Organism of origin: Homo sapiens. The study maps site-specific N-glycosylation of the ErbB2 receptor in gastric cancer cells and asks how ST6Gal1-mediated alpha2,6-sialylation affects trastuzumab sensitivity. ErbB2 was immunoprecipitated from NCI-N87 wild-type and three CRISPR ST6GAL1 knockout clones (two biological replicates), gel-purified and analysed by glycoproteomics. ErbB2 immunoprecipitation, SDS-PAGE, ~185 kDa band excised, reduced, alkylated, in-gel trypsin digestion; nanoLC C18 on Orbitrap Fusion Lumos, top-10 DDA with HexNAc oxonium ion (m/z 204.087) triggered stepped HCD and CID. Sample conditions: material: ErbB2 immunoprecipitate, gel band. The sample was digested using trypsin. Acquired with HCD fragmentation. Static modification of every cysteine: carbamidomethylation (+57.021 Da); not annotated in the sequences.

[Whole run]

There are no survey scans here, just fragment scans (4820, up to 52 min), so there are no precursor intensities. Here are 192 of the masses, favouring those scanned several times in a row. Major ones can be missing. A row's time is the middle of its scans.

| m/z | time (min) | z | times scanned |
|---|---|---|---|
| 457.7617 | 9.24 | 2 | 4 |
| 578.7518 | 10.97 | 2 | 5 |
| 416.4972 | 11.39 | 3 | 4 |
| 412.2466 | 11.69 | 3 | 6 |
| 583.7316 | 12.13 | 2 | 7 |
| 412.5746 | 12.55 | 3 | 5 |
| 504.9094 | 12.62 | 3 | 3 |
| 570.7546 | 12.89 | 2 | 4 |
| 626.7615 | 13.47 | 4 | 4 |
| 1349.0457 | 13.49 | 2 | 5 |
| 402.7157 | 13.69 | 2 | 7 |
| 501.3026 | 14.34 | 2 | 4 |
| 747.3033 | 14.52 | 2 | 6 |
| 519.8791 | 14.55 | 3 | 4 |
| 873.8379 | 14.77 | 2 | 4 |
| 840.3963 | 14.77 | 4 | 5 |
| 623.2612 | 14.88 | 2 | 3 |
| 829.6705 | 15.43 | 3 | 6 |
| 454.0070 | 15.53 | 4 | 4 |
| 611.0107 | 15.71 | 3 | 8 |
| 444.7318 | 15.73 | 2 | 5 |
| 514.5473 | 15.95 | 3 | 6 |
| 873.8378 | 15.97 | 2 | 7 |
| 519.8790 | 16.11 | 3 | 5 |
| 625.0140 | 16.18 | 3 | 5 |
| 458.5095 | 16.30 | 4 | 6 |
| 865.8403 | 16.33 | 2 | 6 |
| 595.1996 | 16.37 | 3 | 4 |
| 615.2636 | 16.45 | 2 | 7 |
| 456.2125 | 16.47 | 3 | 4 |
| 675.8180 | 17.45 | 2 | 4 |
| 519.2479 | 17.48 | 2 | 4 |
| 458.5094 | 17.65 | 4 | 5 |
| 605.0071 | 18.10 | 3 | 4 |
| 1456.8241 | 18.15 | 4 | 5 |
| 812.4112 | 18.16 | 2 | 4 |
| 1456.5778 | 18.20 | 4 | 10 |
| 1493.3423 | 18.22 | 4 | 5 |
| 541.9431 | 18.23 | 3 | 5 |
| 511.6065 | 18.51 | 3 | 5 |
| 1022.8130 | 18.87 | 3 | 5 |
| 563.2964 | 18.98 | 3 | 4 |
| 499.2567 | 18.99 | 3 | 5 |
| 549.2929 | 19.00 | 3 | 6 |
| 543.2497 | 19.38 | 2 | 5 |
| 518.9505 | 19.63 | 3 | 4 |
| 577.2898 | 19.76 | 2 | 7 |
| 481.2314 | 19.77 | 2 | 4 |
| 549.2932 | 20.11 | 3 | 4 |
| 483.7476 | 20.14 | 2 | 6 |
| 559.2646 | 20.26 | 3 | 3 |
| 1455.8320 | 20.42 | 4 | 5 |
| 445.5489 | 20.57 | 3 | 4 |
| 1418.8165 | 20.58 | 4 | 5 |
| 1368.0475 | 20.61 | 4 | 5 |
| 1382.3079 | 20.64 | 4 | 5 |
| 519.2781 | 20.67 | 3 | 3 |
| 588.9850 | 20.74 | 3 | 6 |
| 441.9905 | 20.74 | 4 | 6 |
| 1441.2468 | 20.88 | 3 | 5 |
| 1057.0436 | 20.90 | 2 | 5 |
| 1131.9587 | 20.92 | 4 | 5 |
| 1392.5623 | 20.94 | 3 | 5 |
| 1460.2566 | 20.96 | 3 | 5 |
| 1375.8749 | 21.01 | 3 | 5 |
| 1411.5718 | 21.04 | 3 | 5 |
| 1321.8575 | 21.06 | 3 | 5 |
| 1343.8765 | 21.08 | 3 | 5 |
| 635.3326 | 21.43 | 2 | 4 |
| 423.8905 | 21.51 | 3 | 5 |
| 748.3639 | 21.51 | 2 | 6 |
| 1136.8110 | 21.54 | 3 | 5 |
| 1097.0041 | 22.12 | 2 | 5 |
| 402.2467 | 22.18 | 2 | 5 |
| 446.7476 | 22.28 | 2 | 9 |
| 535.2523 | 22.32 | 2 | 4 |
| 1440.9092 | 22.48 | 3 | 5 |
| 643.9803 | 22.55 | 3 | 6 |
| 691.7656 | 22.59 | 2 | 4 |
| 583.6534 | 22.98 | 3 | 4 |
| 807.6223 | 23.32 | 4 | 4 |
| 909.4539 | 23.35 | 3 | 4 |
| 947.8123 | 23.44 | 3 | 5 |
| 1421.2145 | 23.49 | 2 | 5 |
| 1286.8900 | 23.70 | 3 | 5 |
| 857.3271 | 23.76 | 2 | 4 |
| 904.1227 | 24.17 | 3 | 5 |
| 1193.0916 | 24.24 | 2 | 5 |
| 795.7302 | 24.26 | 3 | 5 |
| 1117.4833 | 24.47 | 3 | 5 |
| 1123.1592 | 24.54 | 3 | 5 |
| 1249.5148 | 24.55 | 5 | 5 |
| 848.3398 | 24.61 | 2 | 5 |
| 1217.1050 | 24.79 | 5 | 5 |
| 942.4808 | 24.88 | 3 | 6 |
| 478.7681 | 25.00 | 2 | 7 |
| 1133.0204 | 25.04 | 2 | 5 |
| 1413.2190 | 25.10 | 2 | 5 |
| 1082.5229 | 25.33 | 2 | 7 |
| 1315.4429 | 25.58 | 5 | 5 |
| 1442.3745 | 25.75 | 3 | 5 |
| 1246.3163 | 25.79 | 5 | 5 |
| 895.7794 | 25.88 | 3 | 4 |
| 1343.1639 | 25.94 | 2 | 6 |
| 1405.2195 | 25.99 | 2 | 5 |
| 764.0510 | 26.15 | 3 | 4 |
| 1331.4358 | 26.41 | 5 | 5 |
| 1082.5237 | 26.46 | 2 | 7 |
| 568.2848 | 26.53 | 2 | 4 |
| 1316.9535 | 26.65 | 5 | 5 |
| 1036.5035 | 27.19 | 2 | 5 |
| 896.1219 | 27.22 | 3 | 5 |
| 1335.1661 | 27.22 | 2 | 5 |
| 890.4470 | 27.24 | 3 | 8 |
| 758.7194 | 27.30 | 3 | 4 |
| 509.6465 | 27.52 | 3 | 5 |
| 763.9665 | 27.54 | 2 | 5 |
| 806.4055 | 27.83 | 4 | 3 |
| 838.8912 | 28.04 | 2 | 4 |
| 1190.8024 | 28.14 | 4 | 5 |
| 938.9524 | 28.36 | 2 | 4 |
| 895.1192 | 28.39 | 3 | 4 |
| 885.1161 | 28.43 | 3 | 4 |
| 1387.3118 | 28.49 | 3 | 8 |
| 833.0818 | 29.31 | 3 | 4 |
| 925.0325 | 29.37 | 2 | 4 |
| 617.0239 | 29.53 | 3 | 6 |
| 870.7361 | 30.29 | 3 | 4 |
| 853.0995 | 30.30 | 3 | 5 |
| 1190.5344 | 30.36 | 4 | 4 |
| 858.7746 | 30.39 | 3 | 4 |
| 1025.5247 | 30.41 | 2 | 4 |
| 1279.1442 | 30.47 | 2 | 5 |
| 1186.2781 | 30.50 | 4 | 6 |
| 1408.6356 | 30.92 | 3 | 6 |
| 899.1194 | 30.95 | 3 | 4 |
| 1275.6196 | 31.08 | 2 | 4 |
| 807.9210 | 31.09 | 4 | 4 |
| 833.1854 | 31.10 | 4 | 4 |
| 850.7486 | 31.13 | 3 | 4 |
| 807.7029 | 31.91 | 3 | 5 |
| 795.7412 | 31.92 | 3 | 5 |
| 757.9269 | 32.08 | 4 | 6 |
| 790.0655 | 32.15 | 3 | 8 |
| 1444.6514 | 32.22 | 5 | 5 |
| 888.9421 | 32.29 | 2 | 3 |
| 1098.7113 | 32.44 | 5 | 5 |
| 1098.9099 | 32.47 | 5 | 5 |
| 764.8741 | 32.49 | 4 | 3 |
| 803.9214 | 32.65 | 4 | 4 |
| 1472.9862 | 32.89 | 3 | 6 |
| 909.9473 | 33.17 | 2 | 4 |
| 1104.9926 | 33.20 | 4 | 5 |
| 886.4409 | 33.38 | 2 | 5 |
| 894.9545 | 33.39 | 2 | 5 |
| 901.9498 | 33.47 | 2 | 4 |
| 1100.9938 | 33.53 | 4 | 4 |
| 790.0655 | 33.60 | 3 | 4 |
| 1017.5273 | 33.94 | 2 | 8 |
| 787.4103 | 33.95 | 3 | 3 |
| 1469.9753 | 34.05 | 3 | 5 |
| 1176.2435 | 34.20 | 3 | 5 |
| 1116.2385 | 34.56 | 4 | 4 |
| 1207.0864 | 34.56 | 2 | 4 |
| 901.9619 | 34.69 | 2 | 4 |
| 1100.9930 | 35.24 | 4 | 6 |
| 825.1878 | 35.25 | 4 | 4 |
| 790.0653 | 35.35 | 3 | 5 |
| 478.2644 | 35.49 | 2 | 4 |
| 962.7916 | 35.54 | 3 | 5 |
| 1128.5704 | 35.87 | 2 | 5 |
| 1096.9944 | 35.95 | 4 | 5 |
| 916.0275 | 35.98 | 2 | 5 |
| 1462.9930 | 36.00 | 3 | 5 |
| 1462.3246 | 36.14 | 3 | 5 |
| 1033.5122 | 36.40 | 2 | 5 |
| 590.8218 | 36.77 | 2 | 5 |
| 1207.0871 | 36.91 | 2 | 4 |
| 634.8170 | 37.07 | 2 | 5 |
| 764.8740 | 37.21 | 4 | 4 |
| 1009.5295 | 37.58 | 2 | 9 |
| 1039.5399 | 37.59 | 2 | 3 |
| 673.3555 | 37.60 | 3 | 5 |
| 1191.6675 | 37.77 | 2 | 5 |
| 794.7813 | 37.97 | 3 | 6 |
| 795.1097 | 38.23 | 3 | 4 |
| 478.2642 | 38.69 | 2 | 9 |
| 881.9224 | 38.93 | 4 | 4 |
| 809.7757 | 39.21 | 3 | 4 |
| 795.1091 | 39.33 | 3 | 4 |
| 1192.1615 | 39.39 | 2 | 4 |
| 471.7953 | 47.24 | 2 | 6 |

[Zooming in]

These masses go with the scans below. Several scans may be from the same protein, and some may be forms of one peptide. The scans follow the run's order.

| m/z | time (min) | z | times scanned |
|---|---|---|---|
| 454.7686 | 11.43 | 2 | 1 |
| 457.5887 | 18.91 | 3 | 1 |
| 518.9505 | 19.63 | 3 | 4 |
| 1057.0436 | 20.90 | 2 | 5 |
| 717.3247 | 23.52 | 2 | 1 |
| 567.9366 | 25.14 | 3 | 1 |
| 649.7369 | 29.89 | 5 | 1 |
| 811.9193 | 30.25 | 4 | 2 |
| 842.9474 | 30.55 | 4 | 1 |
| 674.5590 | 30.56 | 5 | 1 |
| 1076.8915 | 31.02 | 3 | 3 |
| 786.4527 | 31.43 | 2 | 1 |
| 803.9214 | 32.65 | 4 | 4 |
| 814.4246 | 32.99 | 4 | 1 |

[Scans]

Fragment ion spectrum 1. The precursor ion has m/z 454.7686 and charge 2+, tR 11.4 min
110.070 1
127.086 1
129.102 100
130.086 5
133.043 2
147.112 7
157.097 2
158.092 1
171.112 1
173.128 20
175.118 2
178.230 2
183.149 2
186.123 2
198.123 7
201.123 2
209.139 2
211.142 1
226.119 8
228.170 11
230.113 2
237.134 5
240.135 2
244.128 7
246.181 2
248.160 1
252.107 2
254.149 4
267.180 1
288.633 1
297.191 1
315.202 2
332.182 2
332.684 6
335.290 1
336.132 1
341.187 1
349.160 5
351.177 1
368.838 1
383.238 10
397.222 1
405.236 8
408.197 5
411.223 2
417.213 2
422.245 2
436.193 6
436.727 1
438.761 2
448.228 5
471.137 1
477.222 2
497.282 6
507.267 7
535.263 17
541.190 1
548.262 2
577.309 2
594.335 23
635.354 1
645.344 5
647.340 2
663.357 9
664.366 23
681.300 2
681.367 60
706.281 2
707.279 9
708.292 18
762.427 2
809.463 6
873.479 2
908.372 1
Fragment matches: 147.112: y1 +K; 246.181: y2 +V; 383.238: y3 +H; 497.282: y4 +N; 594.335: y5 +P; 681.367: y6 +S; 341.187: y6 2+; 809.463: y7 +K; 405.236: y7 2+; 228.170: b2 +VK; 315.202: b3 +S; 663.357: b6 +PNH; 332.182: b6 2+; 762.427: b7 +V; 129.102: y1-H2O; 130.086: y1-NH3; 577.309: y5-NH3; 211.142: b2-NH3; 297.191: b3-H2O; 645.344: b6-H2O; 349.160: internal PNH; 351.177: internal NHV; 436.193: internal SPNH; 448.228: internal PNHV; 110.070: immonium H
Call: VKSPNHVK
Confidence: almost certain
Not ruled out: n/a
Source protein: Receptor tyrosine-protein kinase erbB-2 (ERBB2, P04626) (or a close relative)

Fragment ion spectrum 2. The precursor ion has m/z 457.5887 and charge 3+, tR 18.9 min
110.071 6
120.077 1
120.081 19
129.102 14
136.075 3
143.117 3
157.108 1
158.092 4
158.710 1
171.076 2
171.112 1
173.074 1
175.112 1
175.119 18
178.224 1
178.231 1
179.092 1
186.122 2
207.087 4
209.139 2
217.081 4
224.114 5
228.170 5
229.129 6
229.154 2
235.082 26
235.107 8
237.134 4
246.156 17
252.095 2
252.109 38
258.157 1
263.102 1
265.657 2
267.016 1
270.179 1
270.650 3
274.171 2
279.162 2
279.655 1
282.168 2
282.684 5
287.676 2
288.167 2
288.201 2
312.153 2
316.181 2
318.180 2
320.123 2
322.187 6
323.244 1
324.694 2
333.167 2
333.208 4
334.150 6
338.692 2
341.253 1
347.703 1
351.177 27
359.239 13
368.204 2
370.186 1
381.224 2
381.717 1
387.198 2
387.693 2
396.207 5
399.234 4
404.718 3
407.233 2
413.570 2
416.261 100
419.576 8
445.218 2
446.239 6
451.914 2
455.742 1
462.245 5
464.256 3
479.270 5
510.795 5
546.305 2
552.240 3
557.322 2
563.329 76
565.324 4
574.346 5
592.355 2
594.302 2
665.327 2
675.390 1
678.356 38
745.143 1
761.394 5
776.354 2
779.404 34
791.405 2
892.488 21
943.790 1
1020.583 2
Fragment matches: 175.119: y1 +R; 246.156: y2 +A; 359.239: y3 +L; 416.261: y4 +G; 563.329: y5 +F; 282.168: y5 2+; 678.356: y6 +D; 779.404: y7 +T; 892.488: y8 +I; 1020.583: y9 +K; 510.795: y9 2+; 419.576: y11 3+ +HV; 252.109: b2 +NH; 351.177: b3 +V; 479.270: b4 +K; 592.355: b5 +I; 404.718: b7 2+ +TD; 157.108: y1-H2O; 158.092: y1-NH3; 229.129: y2-NH3; 399.234: y4-NH3; 546.305: y5-NH3; 761.394: y7-H2O; 235.082: b2-NH3; 333.167: b3-H2O; 334.150: b3-NH3; 462.245: b4-NH3; 574.346: b5-H2O; 287.676: b5-H2O 2+; 288.167: b5-NH3 2+; 675.390: b6-H2O; 338.692: b6-NH3 2+; 791.405: b7-NH3; 396.207: b7-NH3 2+; 224.114: a2; 451.914: precursor-NH3 3+; 143.117: internal GL-CO; 171.112: internal GL; 209.139: internal HV-CO; 217.081: internal TD; 228.170: internal VK; 235.107: internal DF-CO; 237.134: internal HV; 263.102: internal DF; 318.180: internal FGL; 320.123: internal DFG; 341.253: internal VKI; 110.071: immonium H; 120.081: immonium F
Call: NHVKITDFGLAR
Confidence: almost certain
Not ruled out: n/a
Source protein: Receptor tyrosine-protein kinase erbB-2 (ERBB2, P04626) (or a close relative)

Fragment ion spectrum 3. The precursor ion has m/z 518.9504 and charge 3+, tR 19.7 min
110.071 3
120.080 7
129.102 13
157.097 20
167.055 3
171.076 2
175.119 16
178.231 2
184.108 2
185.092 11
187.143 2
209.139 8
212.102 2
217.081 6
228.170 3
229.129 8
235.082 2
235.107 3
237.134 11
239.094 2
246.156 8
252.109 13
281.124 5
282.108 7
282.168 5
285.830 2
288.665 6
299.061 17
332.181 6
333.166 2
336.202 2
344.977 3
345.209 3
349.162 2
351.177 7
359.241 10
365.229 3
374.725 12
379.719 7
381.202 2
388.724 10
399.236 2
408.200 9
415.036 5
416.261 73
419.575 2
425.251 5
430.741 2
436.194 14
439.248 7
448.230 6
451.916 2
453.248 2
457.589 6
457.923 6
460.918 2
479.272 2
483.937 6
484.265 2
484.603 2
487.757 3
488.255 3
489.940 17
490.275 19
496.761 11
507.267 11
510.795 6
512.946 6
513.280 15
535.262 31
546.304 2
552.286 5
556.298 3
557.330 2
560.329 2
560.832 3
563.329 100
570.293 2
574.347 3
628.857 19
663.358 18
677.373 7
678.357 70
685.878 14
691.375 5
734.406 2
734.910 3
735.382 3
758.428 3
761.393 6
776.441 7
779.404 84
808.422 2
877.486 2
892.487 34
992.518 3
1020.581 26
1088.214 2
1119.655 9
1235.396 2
Against scan 2, the neutral mass is about 184.09 Da heavier. Recurring here: that scan's y5, y5 2+, y6, y7, y8, y9, y9 2+ and y11 3+. Moved by the same mass, divided by the ion's charge: that scan's b2 to 436.194 (b4 here), b3 to 535.262 (b5 here), b4 to 663.358 (b6 here), b5 to 776.441 (b7 here), b7 2+ to 496.761 (b9 2+ here).
Fragment matches: 175.119: y1 +R; 246.156: y2 +A; 359.241: y3 +L; 416.261: y4 +G; 563.329: y5 +F; 282.168: y5 2+; 678.357: y6 +D; 779.404: y7 +T; 892.487: y8 +I; 1020.581: y9 +K; 510.795: y9 2+; 1119.655: y10 +V; 560.329: y10 2+; 628.857: y11 2+ +H; 419.575: y11 3+; 685.878: y12 2+ +N; 457.589: y12 3+; 734.406: y13 2+ +P; 489.940: y13 3+; 185.092: b2 +SP; 436.194: b4 +NH; 535.262: b5 +V; 663.358: b6 +K; 332.181: b6 2+; 776.441: b7 +I; 388.724: b7 2+; 877.486: b8 +T; 439.248: b8 2+; 992.518: b9 +D; 496.761: b9 2+; 570.293: b10 2+ +F; 229.129: y2-NH3; 399.236: y4-NH3; 546.304: y5-NH3; 761.393: y7-H2O; 381.202: y7-H2O 2+; 677.373: y12-NH3 2+; 281.124: b3-H2O; 282.108: b3-NH3; 758.428: b7-H2O; 379.719: b7-H2O 2+; 487.757: b9-H2O 2+; 157.097: a2; 408.200: a4; 507.267: a5; 512.946: precursor-H2O 3+; 513.280: precursor-NH3 3+; 184.108: internal PN-CO; 209.139: internal HV-CO; 212.102: internal PN; 217.081: internal TD; 228.170: internal VK; 237.134: internal HV; 252.109: internal NH; 349.162: internal PNH; 351.177: internal NHV; 365.229: internal HVK; 448.230: internal PNHV; 479.272: internal NHVK; 110.071: immonium H; 120.080: immonium F; 457.923: y12 3+ iso1; 490.275: y13 3+ iso1; 560.832: y10 2+ iso1; 734.910: y13 2+ iso1
Call: SPNHVKITDFGLAR
Confidence: almost certain
Not ruled out: n/a
Source protein: Receptor tyrosine-protein kinase erbB-2 (ERBB2, P04626) (or a close relative)

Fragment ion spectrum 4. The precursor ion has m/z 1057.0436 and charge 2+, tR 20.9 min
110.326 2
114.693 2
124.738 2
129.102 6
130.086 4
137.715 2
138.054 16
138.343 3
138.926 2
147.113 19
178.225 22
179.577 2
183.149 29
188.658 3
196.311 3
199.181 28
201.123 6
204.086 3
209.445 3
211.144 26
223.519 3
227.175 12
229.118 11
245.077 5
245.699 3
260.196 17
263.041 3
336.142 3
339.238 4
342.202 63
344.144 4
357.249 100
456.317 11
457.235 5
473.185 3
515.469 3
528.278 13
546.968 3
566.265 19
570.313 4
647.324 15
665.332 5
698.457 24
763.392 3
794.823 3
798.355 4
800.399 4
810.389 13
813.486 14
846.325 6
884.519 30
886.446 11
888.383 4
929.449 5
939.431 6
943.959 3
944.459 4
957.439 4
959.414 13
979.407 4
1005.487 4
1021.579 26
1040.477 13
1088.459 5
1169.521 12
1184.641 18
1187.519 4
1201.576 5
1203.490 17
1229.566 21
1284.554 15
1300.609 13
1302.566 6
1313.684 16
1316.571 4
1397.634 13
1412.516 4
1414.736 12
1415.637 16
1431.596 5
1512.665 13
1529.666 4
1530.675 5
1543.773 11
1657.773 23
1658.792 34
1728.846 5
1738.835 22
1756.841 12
Fragment matches: 147.113: y1 +K; 260.196: y2 +I; 357.249: y3 +P; 456.317: y4 +V; 698.457: y7 +GGK; 813.486: y8 +D; 884.519: y9 +A; 1021.579: y10 +H; 1184.641: y11 +Y; 1313.684: y12 +E; 1414.736: y13 +T; 1543.773: y14 +E; 1658.792: y15 +D; 886.446: y16 2+ +I; 943.959: y17 2+ +D; 227.175: b2 +LL; 342.202: b3 +D; 570.313: b5 +ID; 800.399: b7 +ET; 929.449: b8 +E; 1229.566: b10 +YH; 1300.609: b11 +A; 1415.637: b12 +D; 1529.666: b14 +GG; 1657.773: b15 +K; 1756.841: b16 +V; 129.102: y1-H2O; 130.086: y1-NH3; 339.238: y3-H2O; 763.392: y14-H2O 2+; 1397.634: b12-H2O; 1738.835: b16-H2O; 199.181: a2; 1201.576: a10; 1728.846: a16; 183.149: internal PI-CO; 201.123: internal LD-CO; 211.144: internal PI; 229.118: internal LD; 245.077: internal DE; 344.144: internal DID; 473.185: internal DIDE; 944.459: y17 2+ iso1; 1530.675: b14 iso1
Call: LLDIDETEYHADGGKVPIK
Confidence: almost certain
Not ruled out: n/a
Source protein: Receptor tyrosine-protein kinase erbB-2 (ERBB2, P04626)

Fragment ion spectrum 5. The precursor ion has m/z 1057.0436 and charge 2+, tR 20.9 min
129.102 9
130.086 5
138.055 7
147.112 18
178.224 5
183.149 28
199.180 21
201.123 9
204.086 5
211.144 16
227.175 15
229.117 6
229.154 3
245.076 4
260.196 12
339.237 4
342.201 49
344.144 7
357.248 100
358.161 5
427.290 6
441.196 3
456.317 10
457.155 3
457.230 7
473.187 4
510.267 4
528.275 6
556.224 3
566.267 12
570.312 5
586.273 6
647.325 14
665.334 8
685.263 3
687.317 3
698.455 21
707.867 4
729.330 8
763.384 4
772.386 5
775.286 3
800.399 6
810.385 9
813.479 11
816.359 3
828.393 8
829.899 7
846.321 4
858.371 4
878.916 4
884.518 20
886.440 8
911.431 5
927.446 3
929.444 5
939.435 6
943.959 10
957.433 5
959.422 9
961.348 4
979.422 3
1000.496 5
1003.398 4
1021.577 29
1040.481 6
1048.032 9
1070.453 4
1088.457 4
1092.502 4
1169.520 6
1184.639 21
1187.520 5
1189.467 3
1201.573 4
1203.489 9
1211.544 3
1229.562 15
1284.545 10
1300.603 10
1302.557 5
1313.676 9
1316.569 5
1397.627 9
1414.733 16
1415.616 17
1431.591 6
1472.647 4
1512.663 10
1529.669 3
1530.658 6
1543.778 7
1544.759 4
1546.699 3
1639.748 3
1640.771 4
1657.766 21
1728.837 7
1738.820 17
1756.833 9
Same precursor as scan 4 and at about the same time. Recurring here: scan 4's y9, y10, y11, y12, y13, y14, y16 2+ and y17 2+.
Fragment matches: 147.112: y1 +K; 260.196: y2 +I; 357.248: y3 +P; 456.317: y4 +V; 698.455: y7 +GGK; 813.479: y8 +D; 884.518: y9 +A; 1021.577: y10 +H; 1184.639: y11 +Y; 1313.676: y12 +E; 1414.733: y13 +T; 707.867: y13 2+; 1543.778: y14 +E; 772.386: y14 2+; 829.899: y15 2+ +D; 886.440: y16 2+ +I; 943.959: y17 2+ +D; 1000.496: y18 2+ +L; 227.175: b2 +LL; 342.201: b3 +D; 570.312: b5 +ID; 800.399: b7 +ET; 929.444: b8 +E; 1092.502: b9 +Y; 1229.562: b10 +H; 1300.603: b11 +A; 1415.616: b12 +D; 1472.647: b13 +G; 1529.669: b14 +G; 1657.766: b15 +K; 1756.833: b16 +V; 878.916: b16 2+; 927.446: b17 2+ +P; 129.102: y1-H2O; 130.086: y1-NH3; 339.237: y3-H2O; 763.384: y14-H2O 2+; 911.431: b8-H2O; 1211.544: b10-H2O; 1397.627: b12-H2O; 1639.748: b15-H2O; 1738.820: b16-H2O; 199.180: a2; 1201.573: a10; 1728.837: a16; 1048.032: precursor-H2O 2+; 183.149: internal PI-CO; 201.123: internal LD-CO; 211.144: internal PI; 229.117: internal LD; 245.076: internal DE; 344.144: internal DID; 358.161: internal IDE; 457.230: internal LDID; 473.187: internal DIDE
Call: LLDIDETEYHADGGKVPIK
Confidence: almost certain
Not ruled out: n/a
Source protein: Receptor tyrosine-protein kinase erbB-2 (ERBB2, P04626)

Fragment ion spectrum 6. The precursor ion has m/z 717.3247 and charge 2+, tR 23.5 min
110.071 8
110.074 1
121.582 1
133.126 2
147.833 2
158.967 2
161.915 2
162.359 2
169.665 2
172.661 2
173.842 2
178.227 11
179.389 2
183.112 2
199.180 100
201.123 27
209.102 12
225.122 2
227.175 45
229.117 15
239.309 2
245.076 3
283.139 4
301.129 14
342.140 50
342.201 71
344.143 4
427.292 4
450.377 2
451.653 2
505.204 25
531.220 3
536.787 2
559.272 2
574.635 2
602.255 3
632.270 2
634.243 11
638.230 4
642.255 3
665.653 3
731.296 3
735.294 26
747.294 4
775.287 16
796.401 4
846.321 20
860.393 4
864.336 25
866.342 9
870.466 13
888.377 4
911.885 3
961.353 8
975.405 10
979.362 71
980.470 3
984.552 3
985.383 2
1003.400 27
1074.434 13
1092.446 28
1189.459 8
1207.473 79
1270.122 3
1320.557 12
Against scan 4, the neutral mass is about 679.44 Da lighter. Shared peaks include scan 4's b2 and b3. Moved by the same mass: that scan's y10 to 342.140 (y3 here), y11 to 505.204 (y4 here), y12 to 634.243 (y5 here), y13 to 735.294 (y6 here), y14 to 864.336 (y7 here).
Fragment matches: 342.140: y3 +HAD; 505.204: y4 +Y; 634.243: y5 +E; 735.294: y6 +T; 864.336: y7 +E; 979.362: y8 +D; 1092.446: y9 +I; 1207.473: y10 +D; 1320.557: y11 +L; 227.175: b2 +LL; 342.201: b3 +D; 846.321: y7-H2O; 961.353: y8-H2O; 1074.434: y9-H2O; 1189.459: y10-H2O; 199.180: a2; 201.123: internal LD-CO; 209.102: internal HA; 229.117: internal LD; 245.076: internal DE; 301.129: internal YH; 344.143: internal DID; 531.220: internal TEYH; 110.071: immonium H
Call: LLDIDETEYHAD
Confidence: almost certain
Not ruled out: n/a
Source protein: Receptor tyrosine-protein kinase erbB-2 (ERBB2, P04626)

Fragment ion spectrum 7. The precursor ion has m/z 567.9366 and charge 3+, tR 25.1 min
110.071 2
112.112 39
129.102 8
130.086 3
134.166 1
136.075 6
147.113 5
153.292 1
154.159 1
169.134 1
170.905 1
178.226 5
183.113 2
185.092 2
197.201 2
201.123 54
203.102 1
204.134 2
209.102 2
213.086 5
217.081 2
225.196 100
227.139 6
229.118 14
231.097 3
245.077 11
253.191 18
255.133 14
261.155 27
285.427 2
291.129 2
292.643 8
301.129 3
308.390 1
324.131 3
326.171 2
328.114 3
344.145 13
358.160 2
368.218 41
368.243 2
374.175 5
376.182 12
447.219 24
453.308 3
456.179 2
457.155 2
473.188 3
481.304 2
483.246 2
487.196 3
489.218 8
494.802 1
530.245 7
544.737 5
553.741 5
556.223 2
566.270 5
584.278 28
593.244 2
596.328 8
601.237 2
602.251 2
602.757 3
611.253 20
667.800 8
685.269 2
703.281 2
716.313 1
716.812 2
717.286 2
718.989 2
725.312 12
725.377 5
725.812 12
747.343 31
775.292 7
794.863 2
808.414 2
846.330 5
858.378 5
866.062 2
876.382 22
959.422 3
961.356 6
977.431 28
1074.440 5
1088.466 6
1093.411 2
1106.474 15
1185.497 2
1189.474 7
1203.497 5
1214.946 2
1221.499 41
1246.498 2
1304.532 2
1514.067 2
Fragment matches: 147.113: y1 +K; 204.134: y2 +G; 261.155: y3 +G; 376.182: y4 +D; 447.219: y5 +A; 584.278: y6 +H; 292.643: y6 2+; 747.343: y7 +Y; 374.175: y7 2+; 876.382: y8 +E; 977.431: y9 +T; 489.218: y9 2+; 1106.474: y10 +E; 553.741: y10 2+; 1221.499: y11 +D; 611.253: y11 2+; 667.800: y12 2+ +I; 725.312: y13 2+ +D; 253.191: b2 +[Delta:H(2)C(2)]-LL; 368.218: b3 +D; 481.304: b4 +I; 596.328: b5 +D; 725.377: b6 +E; 129.102: y1-H2O; 130.086: y1-NH3; 566.270: y6-H2O; 858.378: y8-H2O; 959.422: y9-H2O; 1088.466: y10-H2O; 544.737: y10-H2O 2+; 1203.497: y11-H2O; 602.251: y11-H2O 2+; 808.414: b7-H2O; 112.112: a1; 225.196: a2; 453.308: a4; 201.123: internal LD-CO; 203.102: internal ET-CO; 209.102: internal HA; 213.086: internal ET-H2O; 217.081: internal DE-CO; 229.118: internal LD; 231.097: internal ET; 245.077: internal DE; 301.129: internal YH; 324.131: internal HAD; 344.145: internal DID; 358.160: internal IDE; 473.188: internal DIDE; 487.196: internal YHAD; 110.071: immonium H; 136.075: immonium Y; 602.757: y11-H2O 2+ iso1; 725.812: y13 2+ iso1
Call: [Delta:H(2)C(2)]-LLDIDETEYHADGGK
Confidence: highly likely
Not ruled out: n/a
Source protein: Receptor tyrosine-protein kinase erbB-2 (ERBB2, P04626)

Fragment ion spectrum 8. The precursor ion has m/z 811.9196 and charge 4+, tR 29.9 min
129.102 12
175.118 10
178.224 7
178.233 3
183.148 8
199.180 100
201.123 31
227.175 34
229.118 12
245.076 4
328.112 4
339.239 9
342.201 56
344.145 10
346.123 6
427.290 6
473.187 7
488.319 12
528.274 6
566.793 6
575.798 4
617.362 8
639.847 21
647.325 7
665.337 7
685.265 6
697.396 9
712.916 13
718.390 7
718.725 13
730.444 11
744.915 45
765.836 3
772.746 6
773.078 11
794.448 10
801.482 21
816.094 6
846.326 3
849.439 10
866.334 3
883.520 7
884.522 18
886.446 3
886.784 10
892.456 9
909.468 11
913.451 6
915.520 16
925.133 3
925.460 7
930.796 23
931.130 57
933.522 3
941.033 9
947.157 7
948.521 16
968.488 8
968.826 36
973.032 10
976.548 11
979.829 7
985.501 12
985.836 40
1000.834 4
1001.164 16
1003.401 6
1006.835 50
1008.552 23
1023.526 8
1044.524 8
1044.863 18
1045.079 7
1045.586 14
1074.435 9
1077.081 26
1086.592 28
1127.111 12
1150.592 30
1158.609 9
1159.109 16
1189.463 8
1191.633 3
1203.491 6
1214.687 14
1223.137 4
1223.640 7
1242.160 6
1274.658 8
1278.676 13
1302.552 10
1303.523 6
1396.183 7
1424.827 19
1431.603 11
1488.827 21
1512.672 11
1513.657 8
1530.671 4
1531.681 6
Compared with scan 4, the neutral mass is about 1131.58 Da heavier. Shared peaks include scan 4's b2 and b3. Moved by the same mass: scan 4's y1 to 1278.676 (y10 here), y3 to 1488.827 (y12 here).
Fragment matches: 175.118: y1 +R; 488.319: y4 +SIL; 617.362: y5 +E; 730.444: y6 +L; 801.482: y7 +A; 948.521: y8 +M[Oxidation]; 1150.592: y9 +W[Oxidation]; 575.798: y9 2+; 1278.676: y10 +K; 639.847: y10 2+; 1488.827: y12 +PI; 744.915: y12 2+; 794.448: y13 2+ +V; 915.520: y16 2+ +GGK; 973.032: y17 2+ +D; 1008.552: y18 2+ +A; 1077.081: y19 2+ +H; 718.390: y19 3+; 1158.609: y20 2+ +Y; 772.746: y20 3+; 1223.137: y21 2+ +E; 849.439: y22 3+ +T; 892.456: y23 3+ +E; 930.796: y24 3+ +D; 968.488: y25 3+ +I; 1006.835: y26 3+ +D; 1044.524: y27 3+ +L; 227.175: b2 +LL; 342.201: b3 +D; 884.522: y8-CH4SO; 1086.592: y9-CH4SO; 566.793: y9-H2O 2+; 1214.687: y10-CH4SO; 1424.827: y12-CH4SO; 712.916: y12-CH4SO 2+; 883.520: y16-CH4SO 2+; 941.033: y17-CH4SO 2+; 976.548: y18-CH4SO 2+; 1045.079: y19-CH4SO 2+; 199.180: a2; 201.123: internal SI; 229.118: internal LD; 245.076: internal DE; 328.112: internal DET-H2O; 339.239: internal PIK; 344.145: internal DID; 346.123: internal DET; 473.187: internal DIDE; 718.725: y19 3+ iso1; 773.078: y20 3+ iso1; 931.130: y24 3+ iso1; 1044.863: y27 3+ iso1; 1045.586: y19-CH4SO 2+ iso1; 1159.109: y20 2+ iso1; 1223.640: y21 2+ iso1
Call: LLDIDETEYHADGGKVPIKW[Oxidation]M[Oxidation]ALESILR
Confidence: highly likely
Not ruled out: n/a
Source protein: Receptor tyrosine-protein kinase erbB-2 (ERBB2, P04626)

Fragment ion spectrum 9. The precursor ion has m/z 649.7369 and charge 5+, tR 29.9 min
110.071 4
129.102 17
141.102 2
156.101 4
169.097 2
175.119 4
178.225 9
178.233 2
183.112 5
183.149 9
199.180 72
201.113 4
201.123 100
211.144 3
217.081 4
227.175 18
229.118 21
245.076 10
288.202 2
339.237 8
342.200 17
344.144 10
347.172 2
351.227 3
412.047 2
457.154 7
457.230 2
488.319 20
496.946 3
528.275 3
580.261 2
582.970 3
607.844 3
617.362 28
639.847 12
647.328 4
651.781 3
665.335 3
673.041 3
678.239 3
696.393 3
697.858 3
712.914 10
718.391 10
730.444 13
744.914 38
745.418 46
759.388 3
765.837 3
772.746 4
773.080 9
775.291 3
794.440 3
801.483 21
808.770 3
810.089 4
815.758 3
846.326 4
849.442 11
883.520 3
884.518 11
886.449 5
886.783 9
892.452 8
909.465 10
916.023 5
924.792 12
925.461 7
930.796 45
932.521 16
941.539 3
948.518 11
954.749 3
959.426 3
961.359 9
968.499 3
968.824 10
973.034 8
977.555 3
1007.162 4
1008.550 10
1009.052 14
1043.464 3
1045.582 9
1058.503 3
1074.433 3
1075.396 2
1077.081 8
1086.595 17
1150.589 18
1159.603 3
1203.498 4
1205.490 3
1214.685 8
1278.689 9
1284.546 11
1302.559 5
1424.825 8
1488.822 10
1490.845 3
Same neutral mass as scan 8, in a different charge state and at about the same time. A modification may sit on another residue here, which would move the fragments between the two sites. Recurring here: scan 8's y18 2+, y19 2+, y19 3+, y20 3+, y22 3+, y23 3+, y24 3+ and y25 3+.
Fragment matches: 175.119: y1 +R; 288.202: y2 +L; 488.319: y4 +SI; 617.362: y5 +E; 730.444: y6 +L; 801.483: y7 +A; 932.521: y8 +M; 1150.589: y9 +W[Dioxidation]; 1278.689: y10 +K; 639.847: y10 2+; 696.393: y11 2+ +I; 1488.822: y12 +P; 744.914: y12 2+; 496.946: y12 3+; 973.034: y17 2+; 1008.550: y18 2+ +A; 1077.081: y19 2+ +H; 718.391: y19 3+; 772.746: y20 3+ +Y; 815.758: y21 3+ +E; 849.442: y22 3+ +T; 892.452: y23 3+ +E; 930.796: y24 3+ +D; 968.499: y25 3+ +I; 227.175: b2 +LL; 342.200: b3 +D; 199.180: a2; 183.112: internal SI-H2O; 183.149: internal PI-CO; 201.123: internal SI; 211.144: internal PI; 217.081: internal ES; 229.118: internal LD; 245.076: internal DE; 339.237: internal PIK; 344.144: internal DID; 347.172: internal KW[Dioxidation]; 457.230: internal LDID; 759.388: internal PIKW[Dioxidation]MA; 110.071: immonium H; 745.418: y12 2+ iso1; 773.080: y20 3+ iso1; 1009.052: y18 2+ iso1
Call: LLDIDETEYHADGGKVPIKW[Dioxidation]MALESILR
Confidence: highly likely
Not ruled out: n/a
Source protein: Receptor tyrosine-protein kinase erbB-2 (ERBB2, P04626)

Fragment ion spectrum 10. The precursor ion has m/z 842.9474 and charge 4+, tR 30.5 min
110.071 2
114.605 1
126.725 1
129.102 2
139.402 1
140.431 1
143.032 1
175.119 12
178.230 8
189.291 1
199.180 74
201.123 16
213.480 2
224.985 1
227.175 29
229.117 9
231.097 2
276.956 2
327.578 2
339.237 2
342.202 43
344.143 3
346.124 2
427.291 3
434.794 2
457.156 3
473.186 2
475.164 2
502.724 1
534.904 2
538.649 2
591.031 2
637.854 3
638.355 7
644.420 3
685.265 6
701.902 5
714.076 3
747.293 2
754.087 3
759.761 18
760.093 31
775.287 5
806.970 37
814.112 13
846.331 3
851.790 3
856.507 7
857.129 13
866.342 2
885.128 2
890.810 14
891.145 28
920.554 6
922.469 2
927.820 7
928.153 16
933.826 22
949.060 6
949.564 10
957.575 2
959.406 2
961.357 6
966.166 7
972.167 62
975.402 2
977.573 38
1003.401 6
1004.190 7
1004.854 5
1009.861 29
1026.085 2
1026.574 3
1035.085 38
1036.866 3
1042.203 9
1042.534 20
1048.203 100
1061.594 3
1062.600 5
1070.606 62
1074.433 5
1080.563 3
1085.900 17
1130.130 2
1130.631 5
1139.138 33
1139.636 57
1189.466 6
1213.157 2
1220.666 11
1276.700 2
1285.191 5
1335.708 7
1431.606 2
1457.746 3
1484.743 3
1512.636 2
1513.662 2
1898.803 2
Compared with scan 5, this peptide measures about 1255.69 Da heavier. The peaks in common include scan 5's b2 and b3. Moved by the same mass, divided by the ion's charge: that scan's y13 2+ to 1335.708 (y23 2+ here), y15 2+ to 1457.746 (y25 2+ here).
Fragment matches: 175.119: y1 +R; 644.420: y5; 957.575: y8 +ALE; 637.854: y10 2+ +WM; 701.902: y11 2+ +K; 806.970: y13 2+ +PI; 856.507: y14 2+ +V; 920.554: y15 2+ +K; 949.060: y16 2+ +G; 977.573: y17 2+ +G; 1035.085: y18 2+ +D; 1070.606: y19 2+ +A; 714.076: y19 3+; 1139.138: y20 2+ +H; 759.761: y20 3+; 1220.666: y21 2+ +Y; 814.112: y21 3+; 1285.191: y22 2+ +E; 857.129: y22 3+; 1335.708: y23 2+ +T; 890.810: y23 3+; 933.826: y24 3+ +E; 1457.746: y25 2+ +D; 972.167: y25 3+; 1009.861: y26 3+ +I; 1048.203: y27 3+ +D; 1085.900: y28 3+ +L; 227.175: b2 +LL; 342.202: b3 +D; 1026.085: y18-H2O 2+; 1026.574: y18-NH3 2+; 1061.594: y19-H2O 2+; 1130.130: y20-H2O 2+; 1130.631: y20-NH3 2+; 199.180: a2; 201.123: internal SI; 229.117: internal LD; 231.097: internal ET; 339.237: internal PIK; 344.143: internal DID; 346.124: internal DET; 473.186: internal DIDE; 475.164: internal DETE; 110.071: immonium H; 760.093: y20 3+ iso1; 891.145: y23 3+ iso1; 949.564: y16 2+ iso1; 1139.636: y20 2+ iso1
Call: LLDIDETEYHADGGKVPIKWMALESILRR
Confidence: almost certain
Not ruled out: n/a
Source protein: Receptor tyrosine-protein kinase erbB-2 (ERBB2, P04626)

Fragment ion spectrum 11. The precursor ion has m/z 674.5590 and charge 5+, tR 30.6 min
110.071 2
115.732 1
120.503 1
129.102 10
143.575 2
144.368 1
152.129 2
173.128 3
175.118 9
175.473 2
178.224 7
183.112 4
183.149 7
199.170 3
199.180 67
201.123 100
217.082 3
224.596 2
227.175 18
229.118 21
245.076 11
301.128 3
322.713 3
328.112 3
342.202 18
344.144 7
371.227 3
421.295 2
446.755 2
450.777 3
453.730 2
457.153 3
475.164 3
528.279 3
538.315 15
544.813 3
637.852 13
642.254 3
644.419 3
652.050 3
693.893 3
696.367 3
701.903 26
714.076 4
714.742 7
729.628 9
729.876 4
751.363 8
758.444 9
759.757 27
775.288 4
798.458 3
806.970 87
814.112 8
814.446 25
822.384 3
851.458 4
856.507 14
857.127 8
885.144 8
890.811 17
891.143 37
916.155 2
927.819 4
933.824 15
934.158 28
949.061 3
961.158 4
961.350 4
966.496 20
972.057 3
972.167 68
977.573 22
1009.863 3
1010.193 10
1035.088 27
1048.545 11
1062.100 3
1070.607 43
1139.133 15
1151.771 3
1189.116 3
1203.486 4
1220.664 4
Same neutral mass as scan 10, at another charge and at about the same time. The peaks in common include scan 10's y20 3+, y21 2+, y21 3+, y22 3+, y23 3+, y24 3+, y25 3+ and y26 3+.
Fragment matches: 175.118: y1 +R; 644.419: y5; 322.713: y5 2+; 544.813: y9 2+; 637.852: y10 2+ +W; 701.903: y11 2+ +K; 758.444: y12 2+ +I; 806.970: y13 2+ +P; 538.315: y13 3+; 856.507: y14 2+ +V; 949.061: y16 2+ +GK; 977.573: y17 2+ +G; 652.050: y17 3+; 1035.088: y18 2+ +D; 1070.607: y19 2+ +A; 714.076: y19 3+; 1139.133: y20 2+ +H; 759.757: y20 3+; 1220.664: y21 2+ +Y; 814.112: y21 3+; 857.127: y22 3+ +E; 890.811: y23 3+ +T; 933.824: y24 3+ +E; 972.167: y25 3+ +D; 1009.863: y26 3+ +I; 227.175: b2 +LL; 342.202: b3 +D; 798.458: y13-NH3 2+; 1062.100: y19-NH3 2+; 199.180: a2; 173.128: internal SI-CO; 183.112: internal SI-H2O; 201.123: internal SI; 217.082: internal ES; 229.118: internal LD; 245.076: internal DE; 301.128: internal YH; 344.144: internal DID; 475.164: internal DETE; 110.071: immonium H; 891.143: y23 3+ iso1; 934.158: y24 3+ iso1; 1010.193: y26 3+ iso1
Call: LLDIDETEYHADGGKVPIKWMALESILRR
Confidence: almost certain
Not ruled out: n/a
Source protein: Receptor tyrosine-protein kinase erbB-2 (ERBB2, P04626)

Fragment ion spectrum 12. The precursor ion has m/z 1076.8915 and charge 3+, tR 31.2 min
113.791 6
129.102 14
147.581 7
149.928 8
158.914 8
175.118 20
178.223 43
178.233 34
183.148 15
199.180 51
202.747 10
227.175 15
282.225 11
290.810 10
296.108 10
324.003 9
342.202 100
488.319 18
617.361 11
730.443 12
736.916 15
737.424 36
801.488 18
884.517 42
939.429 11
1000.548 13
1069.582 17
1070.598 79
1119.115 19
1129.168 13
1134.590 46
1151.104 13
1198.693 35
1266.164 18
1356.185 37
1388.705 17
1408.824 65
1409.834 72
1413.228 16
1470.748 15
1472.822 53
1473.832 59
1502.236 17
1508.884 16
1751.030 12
Relative to scan 8, this peptide measures about 16.00 Da lighter. Shared peaks include that scan's b2, b3, y1, y4, y5, y6 and y7. Shifted by that mass, divided by the ion's charge: that scan's y9 to 1134.590, y12 to 1472.822, y12 2+ to 736.916, y18 2+ to 1000.548.
Fragment matches: 175.118: y1 +R; 488.319: y4 +SIL; 617.361: y5 +E; 730.443: y6 +L; 801.488: y7 +A; 1134.590: y9 +WM[Oxidation]; 1472.822: y12 +PIK; 736.916: y12 2+; 1000.548: y18 2+; 227.175: b2 +LL; 342.202: b3 +D; 884.517: y8-CH4SO; 1070.598: y9-CH4SO; 1198.693: y10-CH4SO; 1408.824: y12-CH4SO; 199.180: a2; 1409.834: y12-CH4SO iso1; 1473.832: y12 iso1
Call: LLDIDETEYHADGGKVPIKWM[Oxidation]ALESILR
Confidence: highly likely
Not ruled out: n/a
Source protein: Receptor tyrosine-protein kinase erbB-2 (ERBB2, P04626)

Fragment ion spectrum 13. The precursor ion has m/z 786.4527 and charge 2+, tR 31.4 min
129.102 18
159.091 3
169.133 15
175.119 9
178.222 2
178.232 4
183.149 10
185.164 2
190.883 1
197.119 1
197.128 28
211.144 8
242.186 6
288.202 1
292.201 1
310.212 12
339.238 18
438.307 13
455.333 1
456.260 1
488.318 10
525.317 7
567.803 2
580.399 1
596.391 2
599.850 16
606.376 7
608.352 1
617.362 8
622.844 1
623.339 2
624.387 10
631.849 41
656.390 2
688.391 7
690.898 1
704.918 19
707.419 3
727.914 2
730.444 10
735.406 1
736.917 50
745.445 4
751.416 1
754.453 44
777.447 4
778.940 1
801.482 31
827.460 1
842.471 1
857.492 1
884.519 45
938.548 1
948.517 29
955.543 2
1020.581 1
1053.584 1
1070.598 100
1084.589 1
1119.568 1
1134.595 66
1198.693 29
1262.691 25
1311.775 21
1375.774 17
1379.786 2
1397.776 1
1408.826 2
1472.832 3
Against scan 12, the neutral mass is about 1656.76 Da lighter. The peaks in common include that scan's y1, y4, y5, y6, y7, y9, y12 and y12 2+.
Fragment matches: 175.119: y1 +R; 288.202: y2 +L; 488.318: y4 +SI; 617.362: y5 +E; 730.444: y6 +L; 801.482: y7 +A; 948.517: y8 +M[Oxidation]; 1134.595: y9 +W; 567.803: y9 2+; 1262.691: y10 +K; 631.849: y10 2+; 1375.774: y11 +I; 688.391: y11 2+; 1472.832: y12 +P; 736.917: y12 2+; 197.128: b2 +VP; 310.212: b3 +I; 438.307: b4 +K; 624.387: b5 +W; 955.543: b8 +M[Oxidation]AL; 1084.589: b9 +E; 1397.776: b12 +SIL; 884.519: y8-CH4SO; 1070.598: y9-CH4SO; 1198.693: y10-CH4SO; 599.850: y10-CH4SO 2+; 622.844: y10-H2O 2+; 623.339: y10-NH3 2+; 1311.775: y11-CH4SO; 656.390: y11-CH4SO 2+; 1408.826: y12-CH4SO; 704.918: y12-CH4SO 2+; 727.914: y12-H2O 2+; 292.201: b3-H2O; 606.376: b5-H2O; 707.419: b6-CH4SO; 1020.581: b9-CH4SO; 1379.786: b12-H2O; 169.133: a2; 596.391: a5; 754.453: precursor-CH4SO 2+; 777.447: precursor-H2O 2+; 183.149: internal PI-CO; 211.144: internal PI; 242.186: internal IK; 339.238: internal PIK; 525.317: internal PIKW; 159.091: immonium W
Call: VPIKWM[Oxidation]ALESILR
Confidence: almost certain
Not ruled out: n/a
Source protein: Receptor tyrosine-protein kinase erbB-2 (ERBB2, P04626)

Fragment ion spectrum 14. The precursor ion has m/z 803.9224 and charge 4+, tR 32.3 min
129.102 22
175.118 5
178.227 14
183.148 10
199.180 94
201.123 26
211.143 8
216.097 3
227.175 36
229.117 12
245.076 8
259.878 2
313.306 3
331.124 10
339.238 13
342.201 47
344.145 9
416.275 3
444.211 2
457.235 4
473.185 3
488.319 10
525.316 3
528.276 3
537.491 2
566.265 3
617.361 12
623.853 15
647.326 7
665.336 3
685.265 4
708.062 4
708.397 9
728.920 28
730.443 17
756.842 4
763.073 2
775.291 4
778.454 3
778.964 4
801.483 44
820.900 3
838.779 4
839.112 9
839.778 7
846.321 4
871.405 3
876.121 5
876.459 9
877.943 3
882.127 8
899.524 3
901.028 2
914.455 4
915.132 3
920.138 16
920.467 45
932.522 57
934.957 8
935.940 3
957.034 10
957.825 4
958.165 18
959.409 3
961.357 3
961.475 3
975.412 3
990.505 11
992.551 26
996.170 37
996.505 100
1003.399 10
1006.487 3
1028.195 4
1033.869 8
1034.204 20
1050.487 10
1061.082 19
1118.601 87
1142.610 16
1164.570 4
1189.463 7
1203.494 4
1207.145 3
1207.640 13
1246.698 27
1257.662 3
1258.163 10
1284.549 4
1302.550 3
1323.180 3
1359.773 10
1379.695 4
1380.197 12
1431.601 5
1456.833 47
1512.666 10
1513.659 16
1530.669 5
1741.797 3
Relative to scan 12, this peptide measures about 15.99 Da lighter. Recurring here: scan 12's b2, b3, y1, y4, y5, y6 and y7. Moved by the same mass, divided by the ion's charge: that scan's y9 to 1118.601, y12 to 1456.833, y12 2+ to 728.920, y18 2+ to 992.551.
Fragment matches: 175.118: y1 +R; 488.319: y4 +SIL; 617.361: y5 +E; 730.443: y6 +L; 801.483: y7 +A; 932.522: y8 +M; 1118.601: y9 +W; 1246.698: y10 +K; 623.853: y10 2+; 1359.773: y11 +I; 1456.833: y12 +P; 728.920: y12 2+; 778.454: y13 2+ +V; 899.524: y16 2+ +GGK; 957.034: y17 2+ +D; 992.551: y18 2+ +A; 1061.082: y19 2+ +H; 1142.610: y20 2+ +Y; 1207.145: y21 2+ +E; 1257.662: y22 2+ +T; 838.779: y22 3+; 1379.695: y24 2+ +DE; 920.138: y24 3+; 957.825: y25 3+ +I; 996.170: y26 3+ +D; 1033.869: y27 3+ +L; 227.175: b2 +LL; 342.201: b3 +D; 199.180: a2; 183.148: internal PI-CO; 201.123: internal SI; 211.143: internal PI; 229.117: internal LD; 245.076: internal DE; 339.238: internal PIK; 344.145: internal DID; 473.185: internal DIDE; 525.316: internal PIKW; 839.112: y22 3+ iso1; 920.467: y24 3+ iso1; 996.505: y26 3+ iso1; 1034.204: y27 3+ iso1
Call: LLDIDETEYHADGGKVPIKWMALESILR
Confidence: almost certain
Not ruled out: n/a
Source protein: Receptor tyrosine-protein kinase erbB-2 (ERBB2, P04626)

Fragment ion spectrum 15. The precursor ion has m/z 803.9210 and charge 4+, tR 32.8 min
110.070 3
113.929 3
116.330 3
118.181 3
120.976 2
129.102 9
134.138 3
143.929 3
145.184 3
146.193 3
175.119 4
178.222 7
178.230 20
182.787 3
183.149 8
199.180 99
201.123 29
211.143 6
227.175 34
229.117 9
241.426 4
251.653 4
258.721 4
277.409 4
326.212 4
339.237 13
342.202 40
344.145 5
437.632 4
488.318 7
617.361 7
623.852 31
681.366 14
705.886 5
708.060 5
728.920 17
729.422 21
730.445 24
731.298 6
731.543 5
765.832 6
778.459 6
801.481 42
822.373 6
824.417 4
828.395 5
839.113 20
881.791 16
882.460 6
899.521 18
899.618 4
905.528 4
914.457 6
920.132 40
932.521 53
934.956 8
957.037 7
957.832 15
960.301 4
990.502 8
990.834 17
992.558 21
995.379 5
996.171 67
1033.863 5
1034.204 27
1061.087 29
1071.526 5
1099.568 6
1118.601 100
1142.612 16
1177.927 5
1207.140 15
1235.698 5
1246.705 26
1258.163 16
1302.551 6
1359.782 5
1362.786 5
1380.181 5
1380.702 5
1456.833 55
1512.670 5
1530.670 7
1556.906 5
The same precursor as scan 14 and at about the same time. Recurring here: scan 14's y18 2+, y19 2+, y20 2+, y21 2+, y24 3+, y25 3+, y26 3+ and y27 3+.
Fragment matches: 175.119: y1 +R; 488.318: y4 +SIL; 617.361: y5 +E; 730.445: y6 +L; 801.481: y7 +A; 932.521: y8 +M; 1118.601: y9 +W; 1246.705: y10 +K; 623.852: y10 2+; 1359.782: y11 +I; 1456.833: y12 +P; 728.920: y12 2+; 778.459: y13 2+ +V; 899.521: y16 2+ +GGK; 957.037: y17 2+ +D; 992.558: y18 2+ +A; 1061.087: y19 2+ +H; 1142.612: y20 2+ +Y; 1207.140: y21 2+ +E; 881.791: y23 3+ +ET; 920.132: y24 3+ +D; 957.832: y25 3+ +I; 996.171: y26 3+ +D; 1033.863: y27 3+ +L; 227.175: b2 +LL; 342.202: b3 +D; 199.180: a2; 183.149: internal PI-CO; 201.123: internal SI; 211.143: internal PI; 229.117: internal LD; 339.237: internal PIK; 344.145: internal DID; 110.070: immonium H; 729.422: y12 2+ iso1
Call: LLDIDETEYHADGGKVPIKWMALESILR
Confidence: almost certain
Not ruled out: n/a
Source protein: Receptor tyrosine-protein kinase erbB-2 (ERBB2, P04626)

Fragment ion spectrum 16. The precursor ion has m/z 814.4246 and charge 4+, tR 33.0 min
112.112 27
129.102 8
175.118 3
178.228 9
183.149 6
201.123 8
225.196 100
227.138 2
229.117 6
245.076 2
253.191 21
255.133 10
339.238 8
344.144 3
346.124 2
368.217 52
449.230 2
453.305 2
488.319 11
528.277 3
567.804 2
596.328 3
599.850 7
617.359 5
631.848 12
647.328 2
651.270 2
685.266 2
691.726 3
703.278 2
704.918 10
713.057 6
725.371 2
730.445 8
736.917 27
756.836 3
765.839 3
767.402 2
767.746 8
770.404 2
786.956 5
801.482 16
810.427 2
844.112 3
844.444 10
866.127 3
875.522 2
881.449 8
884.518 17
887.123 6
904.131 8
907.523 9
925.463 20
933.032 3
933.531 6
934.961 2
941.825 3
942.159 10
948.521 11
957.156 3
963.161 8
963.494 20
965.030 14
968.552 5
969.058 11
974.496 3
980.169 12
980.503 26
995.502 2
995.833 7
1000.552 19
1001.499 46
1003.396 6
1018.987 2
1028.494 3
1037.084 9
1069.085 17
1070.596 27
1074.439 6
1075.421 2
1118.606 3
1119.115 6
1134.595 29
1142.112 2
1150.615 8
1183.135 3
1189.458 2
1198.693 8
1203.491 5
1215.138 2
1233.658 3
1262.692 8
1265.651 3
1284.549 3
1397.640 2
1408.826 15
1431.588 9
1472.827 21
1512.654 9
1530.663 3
Compared with scan 8, the neutral mass is about 10.02 Da heavier. Recurring here: that scan's y1, y4, y5, y6, y7 and y8.
Fragment matches: 175.118: y1 +R; 488.319: y4 +SIL; 617.359: y5 +E; 730.445: y6 +L; 801.482: y7 +A; 948.521: y8 +M[Oxidation]; 1134.595: y9 +W; 567.804: y9 2+; 1262.692: y10 +K; 631.848: y10 2+; 1472.827: y12 +PI; 736.917: y12 2+; 907.523: y16 2+; 965.030: y17 2+ +D; 1000.552: y18 2+ +A; 1069.085: y19 2+ +H; 713.057: y19 3+; 1150.615: y20 2+ +Y; 1215.138: y21 2+ +E; 810.427: y21 3+; 1265.651: y22 2+ +T; 844.112: y22 3+; 887.123: y23 3+ +E; 925.463: y24 3+ +D; 963.161: y25 3+ +I; 1001.499: y26 3+ +D; 253.191: b2 +[Delta:H(2)C(2)]-LL; 368.217: b3 +D; 596.328: b5 +ID; 725.371: b6 +E; 884.518: y8-CH4SO; 1070.596: y9-CH4SO; 1198.693: y10-CH4SO; 599.850: y10-CH4SO 2+; 1408.826: y12-CH4SO; 704.918: y12-CH4SO 2+; 875.522: y16-CH4SO 2+; 933.032: y17-CH4SO 2+; 968.552: y18-CH4SO 2+; 1037.084: y19-CH4SO 2+; 1118.606: y20-CH4SO 2+; 1183.135: y21-CH4SO 2+; 1233.658: y22-CH4SO 2+; 112.112: a1; 225.196: a2; 201.123: internal SI; 229.117: internal LD; 245.076: internal DE; 339.238: internal PIK; 344.144: internal DID; 346.124: internal DET; 933.531: y17-CH4SO 2+ iso1; 963.494: y25 3+ iso1; 969.058: y18-CH4SO 2+ iso1; 1119.115: y20-CH4SO 2+ iso1
Call: [Delta:H(2)C(2)]-LLDIDETEYHADGGKVPIKWM[Oxidation]ALESILR
Confidence: highly likely
Not ruled out: n/a
Source protein: Receptor tyrosine-protein kinase erbB-2 (ERBB2, P04626)

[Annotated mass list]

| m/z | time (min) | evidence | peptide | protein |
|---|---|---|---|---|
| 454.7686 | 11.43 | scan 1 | VKSPNHVK | ERBB2 (or a close relative) |
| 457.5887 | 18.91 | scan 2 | NHVKITDFGLAR | ERBB2 (or a close relative) |
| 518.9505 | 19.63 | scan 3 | SPNHVKITDFGLAR | ERBB2 (or a close relative) |
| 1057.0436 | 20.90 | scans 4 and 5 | LLDIDETEYHADGGKVPIK | ERBB2 |
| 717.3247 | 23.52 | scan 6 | LLDIDETEYHAD | ERBB2 |
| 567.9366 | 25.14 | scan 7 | [Delta:H(2)C(2)]-LLDIDETEYHADGGK | ERBB2 |
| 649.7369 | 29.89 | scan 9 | LLDIDETEYHADGGKVPIKW[Dioxidation]MALESILR | ERBB2 |
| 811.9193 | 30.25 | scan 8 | LLDIDETEYHADGGKVPIKW[Oxidation]M[Oxidation]ALESILR | ERBB2 |
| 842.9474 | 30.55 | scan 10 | LLDIDETEYHADGGKVPIKWMALESILRR | ERBB2 |
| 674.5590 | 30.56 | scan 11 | LLDIDETEYHADGGKVPIKWMALESILRR | ERBB2 |
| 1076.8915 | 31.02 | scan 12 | LLDIDETEYHADGGKVPIKWM[Oxidation]ALESILR | ERBB2 |
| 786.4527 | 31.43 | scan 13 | VPIKWM[Oxidation]ALESILR | ERBB2 |
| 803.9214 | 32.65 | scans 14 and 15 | LLDIDETEYHADGGKVPIKWMALESILR | ERBB2 |
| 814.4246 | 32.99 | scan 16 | [Delta:H(2)C(2)]-LLDIDETEYHADGGKVPIKWM[Oxidation]ALESILR | ERBB2 |

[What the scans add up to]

- Scans 1, 2, 3, 4, 5, 6, 7, 8, 9, 10, 11, 12, 13, 14, 15 and 16: 9 peptides of Receptor tyrosine-protein kinase erbB-2 (ERBB2, P04626). These scans cover residues 853-897 of its 1255 residues. 3 of the peptides could also come from a close relative.